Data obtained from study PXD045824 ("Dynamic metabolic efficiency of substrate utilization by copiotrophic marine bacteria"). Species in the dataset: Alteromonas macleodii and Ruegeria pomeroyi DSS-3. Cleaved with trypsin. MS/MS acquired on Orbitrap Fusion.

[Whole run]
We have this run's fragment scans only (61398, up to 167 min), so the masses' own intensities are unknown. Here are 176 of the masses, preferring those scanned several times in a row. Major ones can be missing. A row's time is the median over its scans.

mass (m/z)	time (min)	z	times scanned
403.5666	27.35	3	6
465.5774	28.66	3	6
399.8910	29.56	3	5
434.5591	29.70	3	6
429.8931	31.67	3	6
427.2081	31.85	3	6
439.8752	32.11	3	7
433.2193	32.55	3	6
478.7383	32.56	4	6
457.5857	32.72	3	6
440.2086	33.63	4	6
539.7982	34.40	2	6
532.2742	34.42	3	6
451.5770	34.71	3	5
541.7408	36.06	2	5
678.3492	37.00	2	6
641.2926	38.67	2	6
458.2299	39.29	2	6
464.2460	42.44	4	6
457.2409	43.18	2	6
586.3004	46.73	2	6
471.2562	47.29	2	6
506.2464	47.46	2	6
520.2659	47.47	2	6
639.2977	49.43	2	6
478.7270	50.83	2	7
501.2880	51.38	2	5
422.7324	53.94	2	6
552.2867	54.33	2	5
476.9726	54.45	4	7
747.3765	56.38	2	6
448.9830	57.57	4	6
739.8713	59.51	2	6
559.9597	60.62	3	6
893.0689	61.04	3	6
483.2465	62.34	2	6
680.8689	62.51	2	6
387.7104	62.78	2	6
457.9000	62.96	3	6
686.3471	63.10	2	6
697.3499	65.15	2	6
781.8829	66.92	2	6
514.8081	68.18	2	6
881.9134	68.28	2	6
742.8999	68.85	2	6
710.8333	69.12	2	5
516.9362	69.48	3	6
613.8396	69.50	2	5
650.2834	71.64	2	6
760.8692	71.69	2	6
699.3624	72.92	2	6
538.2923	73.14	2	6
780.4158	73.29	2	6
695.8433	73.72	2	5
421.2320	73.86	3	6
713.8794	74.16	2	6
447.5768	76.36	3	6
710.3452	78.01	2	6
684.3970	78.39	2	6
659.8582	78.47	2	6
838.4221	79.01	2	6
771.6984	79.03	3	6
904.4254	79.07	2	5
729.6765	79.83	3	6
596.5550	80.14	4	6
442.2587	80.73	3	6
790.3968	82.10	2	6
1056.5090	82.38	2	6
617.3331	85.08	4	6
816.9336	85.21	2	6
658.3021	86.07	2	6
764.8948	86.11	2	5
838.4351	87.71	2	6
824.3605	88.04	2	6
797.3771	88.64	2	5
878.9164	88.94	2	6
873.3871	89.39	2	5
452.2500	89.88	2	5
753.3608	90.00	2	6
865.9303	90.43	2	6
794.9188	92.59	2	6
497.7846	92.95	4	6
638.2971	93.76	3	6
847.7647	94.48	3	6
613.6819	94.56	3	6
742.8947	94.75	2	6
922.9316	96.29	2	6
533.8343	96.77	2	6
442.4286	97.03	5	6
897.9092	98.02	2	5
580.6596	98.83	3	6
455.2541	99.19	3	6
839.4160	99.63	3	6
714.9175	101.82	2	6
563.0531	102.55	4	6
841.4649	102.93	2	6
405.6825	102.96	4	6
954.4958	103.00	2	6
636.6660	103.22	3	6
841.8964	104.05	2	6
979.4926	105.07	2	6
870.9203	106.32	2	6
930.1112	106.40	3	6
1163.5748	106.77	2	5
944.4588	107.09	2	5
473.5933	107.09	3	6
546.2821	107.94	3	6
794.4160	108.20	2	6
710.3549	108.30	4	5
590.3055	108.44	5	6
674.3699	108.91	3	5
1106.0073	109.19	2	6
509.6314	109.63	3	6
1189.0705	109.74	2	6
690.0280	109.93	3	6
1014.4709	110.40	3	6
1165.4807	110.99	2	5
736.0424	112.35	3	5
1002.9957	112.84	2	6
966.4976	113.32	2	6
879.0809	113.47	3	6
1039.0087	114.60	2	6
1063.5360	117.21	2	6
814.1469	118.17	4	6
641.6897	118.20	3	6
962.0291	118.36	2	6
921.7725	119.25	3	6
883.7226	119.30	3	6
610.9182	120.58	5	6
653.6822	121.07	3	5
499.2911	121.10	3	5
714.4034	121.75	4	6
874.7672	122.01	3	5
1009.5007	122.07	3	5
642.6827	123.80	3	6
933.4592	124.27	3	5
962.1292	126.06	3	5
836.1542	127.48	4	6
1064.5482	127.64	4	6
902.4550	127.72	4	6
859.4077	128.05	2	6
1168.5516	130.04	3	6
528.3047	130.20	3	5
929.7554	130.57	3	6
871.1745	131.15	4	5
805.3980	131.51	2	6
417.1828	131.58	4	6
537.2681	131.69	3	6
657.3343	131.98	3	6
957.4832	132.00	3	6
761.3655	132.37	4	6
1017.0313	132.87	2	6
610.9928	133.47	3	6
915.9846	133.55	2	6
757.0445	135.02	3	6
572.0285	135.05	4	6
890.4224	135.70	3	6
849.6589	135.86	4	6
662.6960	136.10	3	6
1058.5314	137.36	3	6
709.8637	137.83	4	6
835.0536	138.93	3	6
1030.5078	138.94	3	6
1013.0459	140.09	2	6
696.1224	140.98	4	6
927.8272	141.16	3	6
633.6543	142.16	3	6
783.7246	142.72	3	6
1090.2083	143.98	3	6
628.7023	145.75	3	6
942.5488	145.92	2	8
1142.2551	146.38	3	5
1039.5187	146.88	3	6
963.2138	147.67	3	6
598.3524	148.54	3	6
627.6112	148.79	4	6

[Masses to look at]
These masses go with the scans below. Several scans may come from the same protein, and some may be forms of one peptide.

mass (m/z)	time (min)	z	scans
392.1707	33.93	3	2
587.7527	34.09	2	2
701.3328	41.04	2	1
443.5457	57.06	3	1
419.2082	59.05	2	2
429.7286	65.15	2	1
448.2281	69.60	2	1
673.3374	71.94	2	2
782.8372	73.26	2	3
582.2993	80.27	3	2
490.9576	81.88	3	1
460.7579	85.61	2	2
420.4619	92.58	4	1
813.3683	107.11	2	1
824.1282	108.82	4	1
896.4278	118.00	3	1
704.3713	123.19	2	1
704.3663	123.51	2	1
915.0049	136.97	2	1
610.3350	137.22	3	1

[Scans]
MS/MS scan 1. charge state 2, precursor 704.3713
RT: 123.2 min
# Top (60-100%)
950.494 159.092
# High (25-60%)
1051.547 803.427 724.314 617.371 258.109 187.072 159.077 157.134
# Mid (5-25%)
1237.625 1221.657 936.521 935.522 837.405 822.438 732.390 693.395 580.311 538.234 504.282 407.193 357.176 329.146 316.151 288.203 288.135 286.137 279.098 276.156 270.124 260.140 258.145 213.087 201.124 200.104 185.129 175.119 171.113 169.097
Fragment annotation:
  159.092 immonium W
  171.113 b2
  175.119 y1
  201.124 int LS
  260.140 int WT-CO
  270.124 int WT-H2O
  288.135 int WT
  288.203 y2
  316.151 int DLS
  504.282 y4
  732.390 y6
  803.427 y7
  950.494 y8
  1051.547 y9
  1237.625 y10
Peptide: AVWTFADLSEIR, probability 90%
Source protein: Transcriptional regulator, LuxR family/sensory box protein (SPO1346, Q5LTR7)
Looks chimeric with: DAAAQLIWMMEK [z=2] - b2 187.072, b3 258.109, y2 276.156, b4 329.146, y4 538.234, y5 724.314, y6 837.405

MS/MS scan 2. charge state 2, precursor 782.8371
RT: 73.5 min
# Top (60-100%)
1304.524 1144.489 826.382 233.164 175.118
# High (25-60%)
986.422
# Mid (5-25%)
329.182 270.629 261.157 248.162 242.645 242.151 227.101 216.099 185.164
Fragment annotation:
  175.118 y1
  233.164 a2
  261.157 b2
  826.382 y7
  986.422 y8
  1144.489 y10
  1304.524 y11
Peptide: LFC[+57.0215]GTC[+57.0215]GTQMAYR, probability 90%
Source protein: CENP-V/GFA domain-containing protein (SPO2933, Q5LPB5)

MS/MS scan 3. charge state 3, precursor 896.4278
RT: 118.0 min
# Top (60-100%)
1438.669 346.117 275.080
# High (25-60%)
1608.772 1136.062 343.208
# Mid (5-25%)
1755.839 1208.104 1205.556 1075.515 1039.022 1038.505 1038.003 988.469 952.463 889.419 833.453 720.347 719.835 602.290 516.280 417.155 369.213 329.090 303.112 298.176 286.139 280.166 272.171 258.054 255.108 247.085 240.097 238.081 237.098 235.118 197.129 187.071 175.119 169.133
Fragment annotation:
  169.133 int PV-CO
  175.119 y1
  187.071 int DA
  197.129 int PV
  235.118 int PH
  247.085 a2
  258.054 b2-NH3
  272.171 y2
  275.080 b2
  280.166 int PVT-H2O
  298.176 int PVT
  303.112 int C[+57.0215]AA
  329.090 b3-NH3
  343.208 y3
  346.117 b3
  369.213 int APVT
  417.155 b4
  516.280 int PVTAF
  602.290 y6
  719.835 y13++
  889.419 y8
  1038.003 y19++
  1038.505 y19++ isotope
  1075.515 y10
  1136.062 y21++
  1438.669 y13
  1608.772 y15
  1755.839 y16
Peptide: NC[+57.0215]AAPVTAFFGLPHESVTWSGDAPR, probability 99%
Source protein: CENP-V/GFA domain-containing protein (SPO2933, Q5LPB5)

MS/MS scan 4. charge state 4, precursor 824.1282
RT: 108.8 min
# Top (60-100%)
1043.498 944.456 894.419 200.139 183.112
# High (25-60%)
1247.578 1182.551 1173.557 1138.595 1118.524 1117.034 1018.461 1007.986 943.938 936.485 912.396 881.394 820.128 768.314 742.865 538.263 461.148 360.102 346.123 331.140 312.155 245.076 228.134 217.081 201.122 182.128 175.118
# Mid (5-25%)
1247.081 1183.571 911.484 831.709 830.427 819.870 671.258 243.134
Fragment annotation:
  175.118 y1
  183.112 int VT-H2O
  200.139 a2
  201.122 int VT
  217.081 int TD
  228.134 b2
  243.134 int IE
  245.076 int DE
  312.155 b3-NH3
  346.123 int TDE
  360.102 int DED
  461.148 int TDED
  538.263 y4
  671.258 b6-NH3
  742.865 y12++
  768.314 y6
  819.870 precursor-NH3++++
  820.128 precursor-NH3++++ isotope
  831.709 y21+++
  881.394 y7
  894.419 y15++
  912.396 b8-H2O
  943.938 y16++
  1007.986 y17++
  1018.461 y8
  1043.498 y18++
  1117.034 y19++
  1173.557 y20-H2O++
  1182.551 y20++
  1247.081 y21++
  1247.578 y21++ isotope
Peptide: QVTDEDIEMFAQVSTDRNPVHLDDEYAR, probability 99%
Source protein: MaoC domain protein (SPO3152, Q5LNQ1)

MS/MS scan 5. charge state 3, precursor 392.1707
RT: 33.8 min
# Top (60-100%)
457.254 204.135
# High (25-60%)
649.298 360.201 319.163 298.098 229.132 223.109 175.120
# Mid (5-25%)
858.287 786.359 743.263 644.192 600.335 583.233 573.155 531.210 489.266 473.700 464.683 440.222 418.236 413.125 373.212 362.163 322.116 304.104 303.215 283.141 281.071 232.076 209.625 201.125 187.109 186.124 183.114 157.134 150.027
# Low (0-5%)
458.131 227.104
Fragment annotation:
  186.124 y2-H2O
  187.109 y2-NH3
  201.125 a2
  204.135 y2
  319.163 y3
  413.125 int DC[+57.0215]H
  418.236 y4
  458.131 int C[+57.0215]HC[+57.0215]
  473.700 y8++
  489.266 y5
  531.210 y9++
  573.155 int DC[+57.0215]HC[+57.0215]
  649.298 y6
  786.359 y7
Peptide: LDC[+57.0215]HC[+57.0215]AVDGK, probability 99%
Source protein: MaoC domain protein (SPO3152, Q5LNQ1)

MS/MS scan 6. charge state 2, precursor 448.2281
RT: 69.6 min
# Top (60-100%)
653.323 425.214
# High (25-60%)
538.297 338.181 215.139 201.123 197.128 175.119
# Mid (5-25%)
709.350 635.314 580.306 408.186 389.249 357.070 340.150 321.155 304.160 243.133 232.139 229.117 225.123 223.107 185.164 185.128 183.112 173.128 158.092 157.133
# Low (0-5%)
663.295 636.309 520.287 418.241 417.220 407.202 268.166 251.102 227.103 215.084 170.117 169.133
Fragment annotation:
  158.092 y1-NH3
  173.128 int LS-CO
  175.119 y1
  183.112 int LS-H2O
  201.123 int LS
  215.139 a2
  223.107 int SY-CO
  225.123 b2-H2O
  229.117 int LD
  243.133 b2
  251.102 int SY
  321.155 y2-NH3
  338.181 y2
  340.150 b3-H2O
  407.202 y3-H2O
  408.186 y3-NH3
  425.214 y3
  520.287 y4-H2O
  538.297 y4
  635.314 y5-H2O
  653.323 y5
Peptide: ELDLSYR, probability 99%
Source protein: Transcriptional regulator, LuxR family/sensory box protein (SPO1346, Q5LTR7)

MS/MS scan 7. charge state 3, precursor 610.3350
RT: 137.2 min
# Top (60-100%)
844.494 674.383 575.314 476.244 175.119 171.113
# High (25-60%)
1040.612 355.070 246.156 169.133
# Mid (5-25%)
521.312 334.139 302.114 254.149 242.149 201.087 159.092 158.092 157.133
Fragment annotation:
  158.092 y1-NH3
  159.092 immonium W
  171.113 b2
  175.119 y1
  201.087 int EA
  242.149 b3
  246.156 y2
  254.149 int PVG
  302.114 int DW
  334.139 int AFD
  476.244 y4
  575.314 y5
  674.383 y6
  844.494 y8
  1040.612 y10
Peptide: GLAFDWVPVGIVVTEAR, probability 99%
Source protein: Transcriptional regulator, LuxR family/sensory box protein (SPO1346, Q5LTR7)

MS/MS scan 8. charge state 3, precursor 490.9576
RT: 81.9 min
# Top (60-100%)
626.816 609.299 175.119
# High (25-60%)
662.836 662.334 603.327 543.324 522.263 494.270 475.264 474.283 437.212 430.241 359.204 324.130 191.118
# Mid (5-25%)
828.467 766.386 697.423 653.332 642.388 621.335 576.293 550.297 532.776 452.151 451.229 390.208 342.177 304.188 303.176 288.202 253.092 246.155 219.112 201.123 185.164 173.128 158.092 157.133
Fragment annotation:
  158.092 y1-NH3
  175.119 y1
  342.177 y3-NH3
  359.204 y3
  430.241 y4
  543.324 y5
  642.388 y6
  697.423 b7
  828.467 b8
Peptide: KVLVGEAMVLAPSR at M+1, probability 90%
Source protein: MaoC domain protein (SPO3152, Q5LNQ1)

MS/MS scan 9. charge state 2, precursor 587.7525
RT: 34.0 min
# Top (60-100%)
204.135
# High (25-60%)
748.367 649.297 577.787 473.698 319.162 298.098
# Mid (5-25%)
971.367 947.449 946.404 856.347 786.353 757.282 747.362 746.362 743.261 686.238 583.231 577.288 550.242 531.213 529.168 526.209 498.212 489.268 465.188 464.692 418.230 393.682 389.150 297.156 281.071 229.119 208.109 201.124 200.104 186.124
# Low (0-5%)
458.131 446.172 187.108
Same neutral mass as scan 5, at another charge and at about the same time. Recurring here: scan 5's y2, y3, y4, y5, y6, y7, y8++ and y9++.
Fragment annotation:
  186.124 y2-H2O
  187.108 y2-NH3
  201.124 a2
  204.135 y2
  229.119 b2
  298.098 int C[+57.0215]H
  319.162 y3
  389.150 b3
  393.682 y7++
  418.230 y4
  446.172 int C[+57.0215]AVD
  458.131 int C[+57.0215]HC[+57.0215]
  464.692 y8-H2O++
  465.188 y8-NH3++
  473.698 y8++
  489.268 y5
  498.212 a4
  526.209 b4
  529.168 int C[+57.0215]HC[+57.0215]A
  531.213 y9++
  649.297 y6
  686.238 b5
  757.282 b6
  786.353 y7
  856.347 b7
  971.367 b8
Peptide: LDC[+57.0215]HC[+57.0215]AVDGK, probability 99%
Source protein: MaoC domain protein (SPO3152, Q5LNQ1)

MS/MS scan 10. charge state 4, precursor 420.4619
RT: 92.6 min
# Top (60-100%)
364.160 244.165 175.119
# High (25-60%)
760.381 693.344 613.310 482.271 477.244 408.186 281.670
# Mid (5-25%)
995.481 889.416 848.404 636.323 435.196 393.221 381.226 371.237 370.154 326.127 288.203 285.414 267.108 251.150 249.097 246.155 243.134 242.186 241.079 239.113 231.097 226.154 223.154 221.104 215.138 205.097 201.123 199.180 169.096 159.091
Fragment annotation:
  169.096 b2
  226.154 y2-H2O
  244.165 y2
  364.160 int PEH
  370.154 int MTH
  381.226 y3
  435.196 b4
  477.244 int PEHI
  482.271 y4
  613.310 y5
  760.381 y6
  889.416 y7
Peptide: APEHIIEEFMTHPK, probability 99%
Source protein: Hydantoin racemase (SPO1461, Q5LTF3)

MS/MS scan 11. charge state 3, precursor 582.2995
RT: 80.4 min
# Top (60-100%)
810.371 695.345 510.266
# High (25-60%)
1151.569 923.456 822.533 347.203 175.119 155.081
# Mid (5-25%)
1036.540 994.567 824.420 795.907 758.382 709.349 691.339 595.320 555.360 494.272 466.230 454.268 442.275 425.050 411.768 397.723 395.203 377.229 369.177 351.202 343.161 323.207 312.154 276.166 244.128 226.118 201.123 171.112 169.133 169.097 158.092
Fragment annotation:
  155.081 b2
  158.092 y1-NH3
  175.119 y1
  244.128 int DK
  276.166 y2
  312.154 int PVD
  323.207 a4
  347.203 y3
  351.202 b4
  369.177 int GPVD
  466.230 b5
  510.266 y4
  691.339 b7-H2O
  695.345 y6
  709.349 b7
  795.907 y14++
  810.371 y7
  824.420 y15++
  923.456 y8
  1036.540 y9
  1151.569 y10
Peptide: PGPVDKDLLDNAYATR, probability 99%
Source protein: Transcriptional regulator, LuxR family/sensory box protein (SPO1346, Q5LTR7)
Looks chimeric with: VAGDPAVLGPLR [z=2] - b2 171.112, b4 343.161, y4 442.275, y5 555.360, y10 994.567

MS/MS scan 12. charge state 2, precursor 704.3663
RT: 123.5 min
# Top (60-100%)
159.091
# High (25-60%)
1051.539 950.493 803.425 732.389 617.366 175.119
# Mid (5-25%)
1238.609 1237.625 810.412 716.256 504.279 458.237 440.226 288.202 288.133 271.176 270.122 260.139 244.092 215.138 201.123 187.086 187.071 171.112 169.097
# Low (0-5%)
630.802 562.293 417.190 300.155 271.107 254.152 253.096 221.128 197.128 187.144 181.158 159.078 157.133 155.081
The same precursor as scan 1 and at about the same time. The peaks in common include that scan's y1, y2, y4, y6, y7, y8, y9 and y10.
Fragment annotation:
  159.078 int AD-CO
  159.091 immonium W
  171.112 b2
  175.119 y1
  187.071 int AD
  201.123 int LS
  260.139 int WT-CO
  270.122 int WT-H2O
  271.176 y2-NH3
  288.133 int WT
  288.202 y2
  300.155 int ADL
  440.226 b4-H2O
  458.237 b4
  504.279 y4
  617.366 y5
  732.389 y6
  803.425 y7
  950.493 y8
  1051.539 y9
  1237.625 y10
Peptide: AVWTFADLSEIR, probability 99%
Source protein: Transcriptional regulator, LuxR family/sensory box protein (SPO1346, Q5LTR7)

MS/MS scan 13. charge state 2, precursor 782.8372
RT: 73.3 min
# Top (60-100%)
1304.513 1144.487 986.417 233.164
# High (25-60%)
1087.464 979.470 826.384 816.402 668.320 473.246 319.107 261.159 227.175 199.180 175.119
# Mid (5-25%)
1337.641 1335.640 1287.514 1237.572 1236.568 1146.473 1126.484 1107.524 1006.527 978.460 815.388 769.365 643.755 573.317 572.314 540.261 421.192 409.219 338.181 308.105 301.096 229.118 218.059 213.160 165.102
The same precursor as scan 2 and at about the same time. Shared peaks include scan 2's b2, y1, y7, y8, y10 and y11.
Fragment annotation:
  175.119 y1
  218.059 int C[+57.0215]G
  233.164 a2
  261.159 b2
  301.096 int C[+57.0215]GT-H2O
  308.105 int FC[+57.0215]
  319.107 int C[+57.0215]GT
  338.181 y2
  409.219 y3
  421.192 b3
  540.261 y4
  643.755 y11-H2O++
  668.320 y5
  769.365 y6
  826.384 y7
  986.417 y8
  1087.464 y9
  1126.484 y10-H2O
  1144.487 y10
  1304.513 y11
Peptide: LFC[+57.0215]GTC[+57.0215]GTQMAYR, probability 99%
Source protein: CENP-V/GFA domain-containing protein (SPO2933, Q5LPB5)

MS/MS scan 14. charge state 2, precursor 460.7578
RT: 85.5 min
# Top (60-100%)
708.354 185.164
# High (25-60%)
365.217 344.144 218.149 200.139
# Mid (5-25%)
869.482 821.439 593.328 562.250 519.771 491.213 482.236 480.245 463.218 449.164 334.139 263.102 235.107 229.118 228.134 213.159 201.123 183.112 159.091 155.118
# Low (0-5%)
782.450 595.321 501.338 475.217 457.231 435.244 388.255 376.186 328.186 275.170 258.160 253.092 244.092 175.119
Fragment annotation:
  185.164 a2
  200.139 y2-H2O
  201.123 y2-NH3
  213.159 b2
  218.149 y2
  229.118 int ID
  235.107 int DF-CO
  263.102 int DF
  328.186 b3
  334.139 int DFA
  344.144 int DID
  365.217 y3
  376.186 int IDF
  457.231 int IDID
  463.218 y4-NH3
  480.245 y4
  491.213 int DIDF
  593.328 y5
  708.354 y6
  821.439 y7
Peptide: VIDIDFAK, probability 99%
Source protein: MaoC domain protein (SPO3152, Q5LNQ1)

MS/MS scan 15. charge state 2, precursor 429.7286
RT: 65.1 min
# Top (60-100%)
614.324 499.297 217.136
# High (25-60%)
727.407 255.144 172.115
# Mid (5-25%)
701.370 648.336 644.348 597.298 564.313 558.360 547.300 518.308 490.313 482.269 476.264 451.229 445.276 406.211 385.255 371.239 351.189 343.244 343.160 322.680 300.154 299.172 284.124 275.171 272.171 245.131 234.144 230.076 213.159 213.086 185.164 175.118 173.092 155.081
Fragment annotation:
  175.118 y1
  217.136 a2
  230.076 int DN
  245.131 b2
  255.144 y2-NH3
  272.171 y2
  343.160 int LDN
  385.255 y3
  482.269 y4-NH3
  499.297 y4
  597.298 y5-NH3
  614.324 y5
  727.407 y6
Peptide: MLDNLPR, probability 99%
Source protein: MaoC domain protein (SPO3152, Q5LNQ1)

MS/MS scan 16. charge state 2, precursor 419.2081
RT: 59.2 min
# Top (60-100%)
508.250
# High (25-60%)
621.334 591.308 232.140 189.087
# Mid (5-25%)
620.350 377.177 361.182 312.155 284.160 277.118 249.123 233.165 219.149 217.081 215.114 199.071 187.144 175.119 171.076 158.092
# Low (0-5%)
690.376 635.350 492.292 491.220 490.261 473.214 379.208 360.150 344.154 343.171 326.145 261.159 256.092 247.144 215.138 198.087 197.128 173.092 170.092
Fragment annotation:
  158.092 y1-NH3
  175.119 y1
  187.144 int TI-CO
  189.087 a2
  197.128 int TI-H2O
  199.071 b2-H2O
  215.114 y2-NH3
  215.138 int TI
  217.081 b2
  232.140 y2
  233.165 int IF-CO
  249.123 int FE-CO
  261.159 int IF
  277.118 int FE
  312.155 b3-H2O
  343.171 y3-H2O
  344.154 y3-NH3
  361.182 y3
  491.220 y4-NH3
  508.250 y4
  621.334 y5
Peptide: DTIFEGR, probability 99%
Source protein: MaoC domain protein (SPO3152, Q5LNQ1)
Looks chimeric with: FVTLSDR [z=2] - b2 247.144, y3 377.177, y4 490.261, y5 591.308, y6 690.376

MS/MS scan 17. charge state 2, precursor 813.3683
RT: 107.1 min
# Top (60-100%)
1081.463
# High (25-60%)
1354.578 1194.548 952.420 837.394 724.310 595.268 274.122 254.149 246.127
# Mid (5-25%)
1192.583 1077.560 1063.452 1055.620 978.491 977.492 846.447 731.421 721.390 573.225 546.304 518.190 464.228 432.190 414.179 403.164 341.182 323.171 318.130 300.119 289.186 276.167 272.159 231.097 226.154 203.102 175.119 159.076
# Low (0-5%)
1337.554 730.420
Fragment annotation:
  159.076 b2
  175.119 y1
  246.127 int IC[+57.0215]-CO
  254.149 b3-H2O
  272.159 b3
  274.122 int IC[+57.0215]
  276.167 y2
  403.164 int C[+57.0215]IE
  414.179 b4-H2O
  432.190 b4
  464.228 y4
  518.190 int C[+57.0215]IED
  595.268 y5
  724.310 y6
  837.394 y7
  952.420 y8
  1063.452 y9-H2O
  1081.463 y9
  1194.548 y10
  1337.554 y11-NH3
  1354.578 y11
Peptide: GTIC[+57.0215]IEDIEMGMTR, probability 99%
Source protein: MaoC domain protein (SPO3152, Q5LNQ1)

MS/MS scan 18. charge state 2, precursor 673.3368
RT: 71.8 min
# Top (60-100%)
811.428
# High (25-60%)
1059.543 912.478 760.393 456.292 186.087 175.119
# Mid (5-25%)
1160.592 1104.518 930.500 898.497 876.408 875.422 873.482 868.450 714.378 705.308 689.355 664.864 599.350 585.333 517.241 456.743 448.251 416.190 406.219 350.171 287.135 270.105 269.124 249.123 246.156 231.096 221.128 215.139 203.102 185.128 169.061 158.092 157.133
Fragment annotation:
  158.092 a2
  169.061 b2-NH3
  175.119 y1
  186.087 b2
  221.128 int TF-CO
  246.156 y2
  249.123 int TF
  269.124 b3-H2O
  270.105 b3-NH3
  287.135 b3
  350.171 int TFT
  406.219 y7++
  416.190 b4-H2O
  456.292 y4
  456.743 y8++
  517.241 b5-H2O
  585.333 y5
  714.378 y6
  811.428 y7
  912.478 y8
  1059.543 y9
  1160.592 y10
Peptide: GQTFTPEEPLAR, probability 90%
Source protein: Transcriptional regulator, LuxR family/sensory box protein (SPO1346, Q5LTR7)
Looks chimeric with: ALTEGLAGNEITR [z=2] - b2 185.128, y6 689.355, y7 760.393, y8 873.482, y9 930.500

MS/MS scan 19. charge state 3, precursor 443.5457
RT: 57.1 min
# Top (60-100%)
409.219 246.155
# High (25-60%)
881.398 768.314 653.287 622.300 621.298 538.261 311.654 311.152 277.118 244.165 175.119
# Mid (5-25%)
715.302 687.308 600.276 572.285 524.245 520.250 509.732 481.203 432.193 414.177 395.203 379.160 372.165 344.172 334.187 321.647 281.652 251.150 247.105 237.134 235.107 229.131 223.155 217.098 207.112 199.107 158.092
Compared with scan 4, this peptide measures about 1964.87 Da lighter. Shared peaks include scan 4's y1, y4, y6 and y7.
Fragment annotation:
  158.092 y1-NH3
  175.119 y1
  207.112 int YA-CO
  223.155 int HL-CO
  229.131 y2-NH3
  235.107 int YA
  237.134 int VH
  246.155 y2
  251.150 int HL
  334.187 int PVH
  409.219 y3
  432.193 y7-H2O++
  481.203 int HLDD
  509.732 y8++
  520.250 y4-H2O
  538.261 y4
  653.287 y5
  768.314 y6
  881.398 y7
Peptide: NPVHLDDEYAR, probability 99%
Source protein: MaoC domain protein (SPO3152, Q5LNQ1)

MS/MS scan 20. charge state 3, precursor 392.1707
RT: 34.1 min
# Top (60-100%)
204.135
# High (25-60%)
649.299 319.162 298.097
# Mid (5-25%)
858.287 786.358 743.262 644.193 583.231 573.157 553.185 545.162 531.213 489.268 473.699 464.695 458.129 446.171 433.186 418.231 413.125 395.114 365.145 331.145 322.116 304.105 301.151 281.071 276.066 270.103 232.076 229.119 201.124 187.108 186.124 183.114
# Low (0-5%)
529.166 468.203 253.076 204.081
The same precursor as scan 5 and at about the same time. Shared peaks include that scan's y2, y3, y4, y5, y6, y7, y8++ and y9++.
Fragment annotation:
  186.124 y2-H2O
  187.108 y2-NH3
  201.124 a2
  204.081 int C[+57.0215]A-CO
  204.135 y2
  229.119 b2
  232.076 int C[+57.0215]A
  270.103 int C[+57.0215]H-CO
  276.066 int DC[+57.0215]
  298.097 int C[+57.0215]H
  301.151 y3-H2O
  319.162 y3
  331.145 int C[+57.0215]AV
  413.125 int DC[+57.0215]H
  418.231 y4
  446.171 int C[+57.0215]AVD
  458.129 int C[+57.0215]HC[+57.0215]
  464.695 y8-H2O++
  468.203 int HC[+57.0215]AV
  473.699 y8++
  489.268 y5
  529.166 int C[+57.0215]HC[+57.0215]A
  531.213 y9++
  573.157 int DC[+57.0215]HC[+57.0215]
  649.299 y6
  786.358 y7
Peptide: LDC[+57.0215]HC[+57.0215]AVDGK, probability 99%
Source protein: MaoC domain protein (SPO3152, Q5LNQ1)

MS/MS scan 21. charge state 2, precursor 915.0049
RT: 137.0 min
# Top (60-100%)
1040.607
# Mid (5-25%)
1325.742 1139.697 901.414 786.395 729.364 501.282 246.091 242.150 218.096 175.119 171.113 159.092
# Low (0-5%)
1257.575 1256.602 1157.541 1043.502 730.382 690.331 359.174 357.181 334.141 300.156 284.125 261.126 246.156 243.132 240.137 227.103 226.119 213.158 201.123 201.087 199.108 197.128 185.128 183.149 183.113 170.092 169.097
The same neutral mass as scan 7, at another charge and at about the same time. Shared peaks include scan 7's b2, b3, y1, y2 and y10.
Fragment annotation:
  159.092 immonium W
  171.113 b2
  175.119 y1
  183.113 int VT-H2O
  185.128 int LA
  197.128 int VP
  201.087 int EA
  201.123 int VT
  213.158 int IV
  242.150 b3
  246.156 y2
  334.141 int AFD
  690.331 b6
  1040.607 y10
  1325.742 y12
Peptide: GLAFDWVPVGIVVTEAR, probability 90%
Source protein: Transcriptional regulator, LuxR family/sensory box protein (SPO1346, Q5LTR7)

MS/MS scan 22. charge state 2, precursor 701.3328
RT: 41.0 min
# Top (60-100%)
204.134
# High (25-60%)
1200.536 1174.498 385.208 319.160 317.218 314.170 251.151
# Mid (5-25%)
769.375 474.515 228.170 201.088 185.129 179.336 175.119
Fragment annotation:
  204.134 y2
  228.170 b2
  319.160 y3
  1174.498 y10
Peptide: VKLDC[+57.0215]HC[+57.0215]AVDGK, probability 90%
Source protein: MaoC domain protein (SPO3152, Q5LNQ1)

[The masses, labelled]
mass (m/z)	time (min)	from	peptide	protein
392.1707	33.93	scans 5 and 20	LDC[+57.0215]HC[+57.0215]AVDGK	MaoC domain protein (Q5LNQ1)
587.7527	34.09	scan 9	LDC[+57.0215]HC[+57.0215]AVDGK	MaoC domain protein (Q5LNQ1)
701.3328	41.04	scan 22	VKLDC[+57.0215]HC[+57.0215]AVDGK	MaoC domain protein (Q5LNQ1)
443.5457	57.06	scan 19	NPVHLDDEYAR	MaoC domain protein (Q5LNQ1)
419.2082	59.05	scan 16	DTIFEGR	MaoC domain protein (Q5LNQ1)
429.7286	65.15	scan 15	MLDNLPR	MaoC domain protein (Q5LNQ1)
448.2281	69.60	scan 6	ELDLSYR	Transcriptional regulator, LuxR family/sensory box protein (Q5LTR7)
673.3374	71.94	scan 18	GQTFTPEEPLAR	Transcriptional regulator, LuxR family/sensory box protein (Q5LTR7)
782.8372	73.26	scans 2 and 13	LFC[+57.0215]GTC[+57.0215]GTQMAYR	CENP-V/GFA domain-containing protein (Q5LPB5)
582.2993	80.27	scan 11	PGPVDKDLLDNAYATR	Transcriptional regulator, LuxR family/sensory box protein (Q5LTR7)
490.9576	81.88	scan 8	KVLVGEAMVLAPSR at M+1	MaoC domain protein (Q5LNQ1)
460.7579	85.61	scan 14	VIDIDFAK	MaoC domain protein (Q5LNQ1)
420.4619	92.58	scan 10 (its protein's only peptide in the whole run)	APEHIIEEFMTHPK	Hydantoin racemase (Q5LTF3) (rests on one peptide)
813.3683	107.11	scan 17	GTIC[+57.0215]IEDIEMGMTR	MaoC domain protein (Q5LNQ1)
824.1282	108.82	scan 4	QVTDEDIEMFAQVSTDRNPVHLDDEYAR	MaoC domain protein (Q5LNQ1)
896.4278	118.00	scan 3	NC[+57.0215]AAPVTAFFGLPHESVTWSGDAPR	CENP-V/GFA domain-containing protein (Q5LPB5)
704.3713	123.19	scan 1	AVWTFADLSEIR	Transcriptional regulator, LuxR family/sensory box protein (Q5LTR7)
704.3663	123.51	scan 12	AVWTFADLSEIR	Transcriptional regulator, LuxR family/sensory box protein (Q5LTR7)
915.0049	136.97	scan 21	GLAFDWVPVGIVVTEAR	Transcriptional regulator, LuxR family/sensory box protein (Q5LTR7)
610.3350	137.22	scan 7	GLAFDWVPVGIVVTEAR	Transcriptional regulator, LuxR family/sensory box protein (Q5LTR7)

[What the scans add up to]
- Scans 1, 6, 7, 11, 12, 18 and 21: 5 peptides of Transcriptional regulator, LuxR family/sensory box protein (SPO1346, Q5LTR7). These scans cover residues 2-17, 21-37, 109-132 and 160-166 of its 204 residues.
- Scans 2, 3 and 13: 2 peptides of CENP-V/GFA domain-containing protein (SPO2933, Q5LPB5). These scans cover residues 32-56 and 67-79 of its 129 residues.
- Scans 4, 5, 8, 9, 14, 15, 16, 17, 19, 20 and 22: 9 peptides of MaoC domain protein (SPO3152, Q5LNQ1). These scans cover residues 18-38, 43-77, 126-133 and 136-161 of its 164 residues.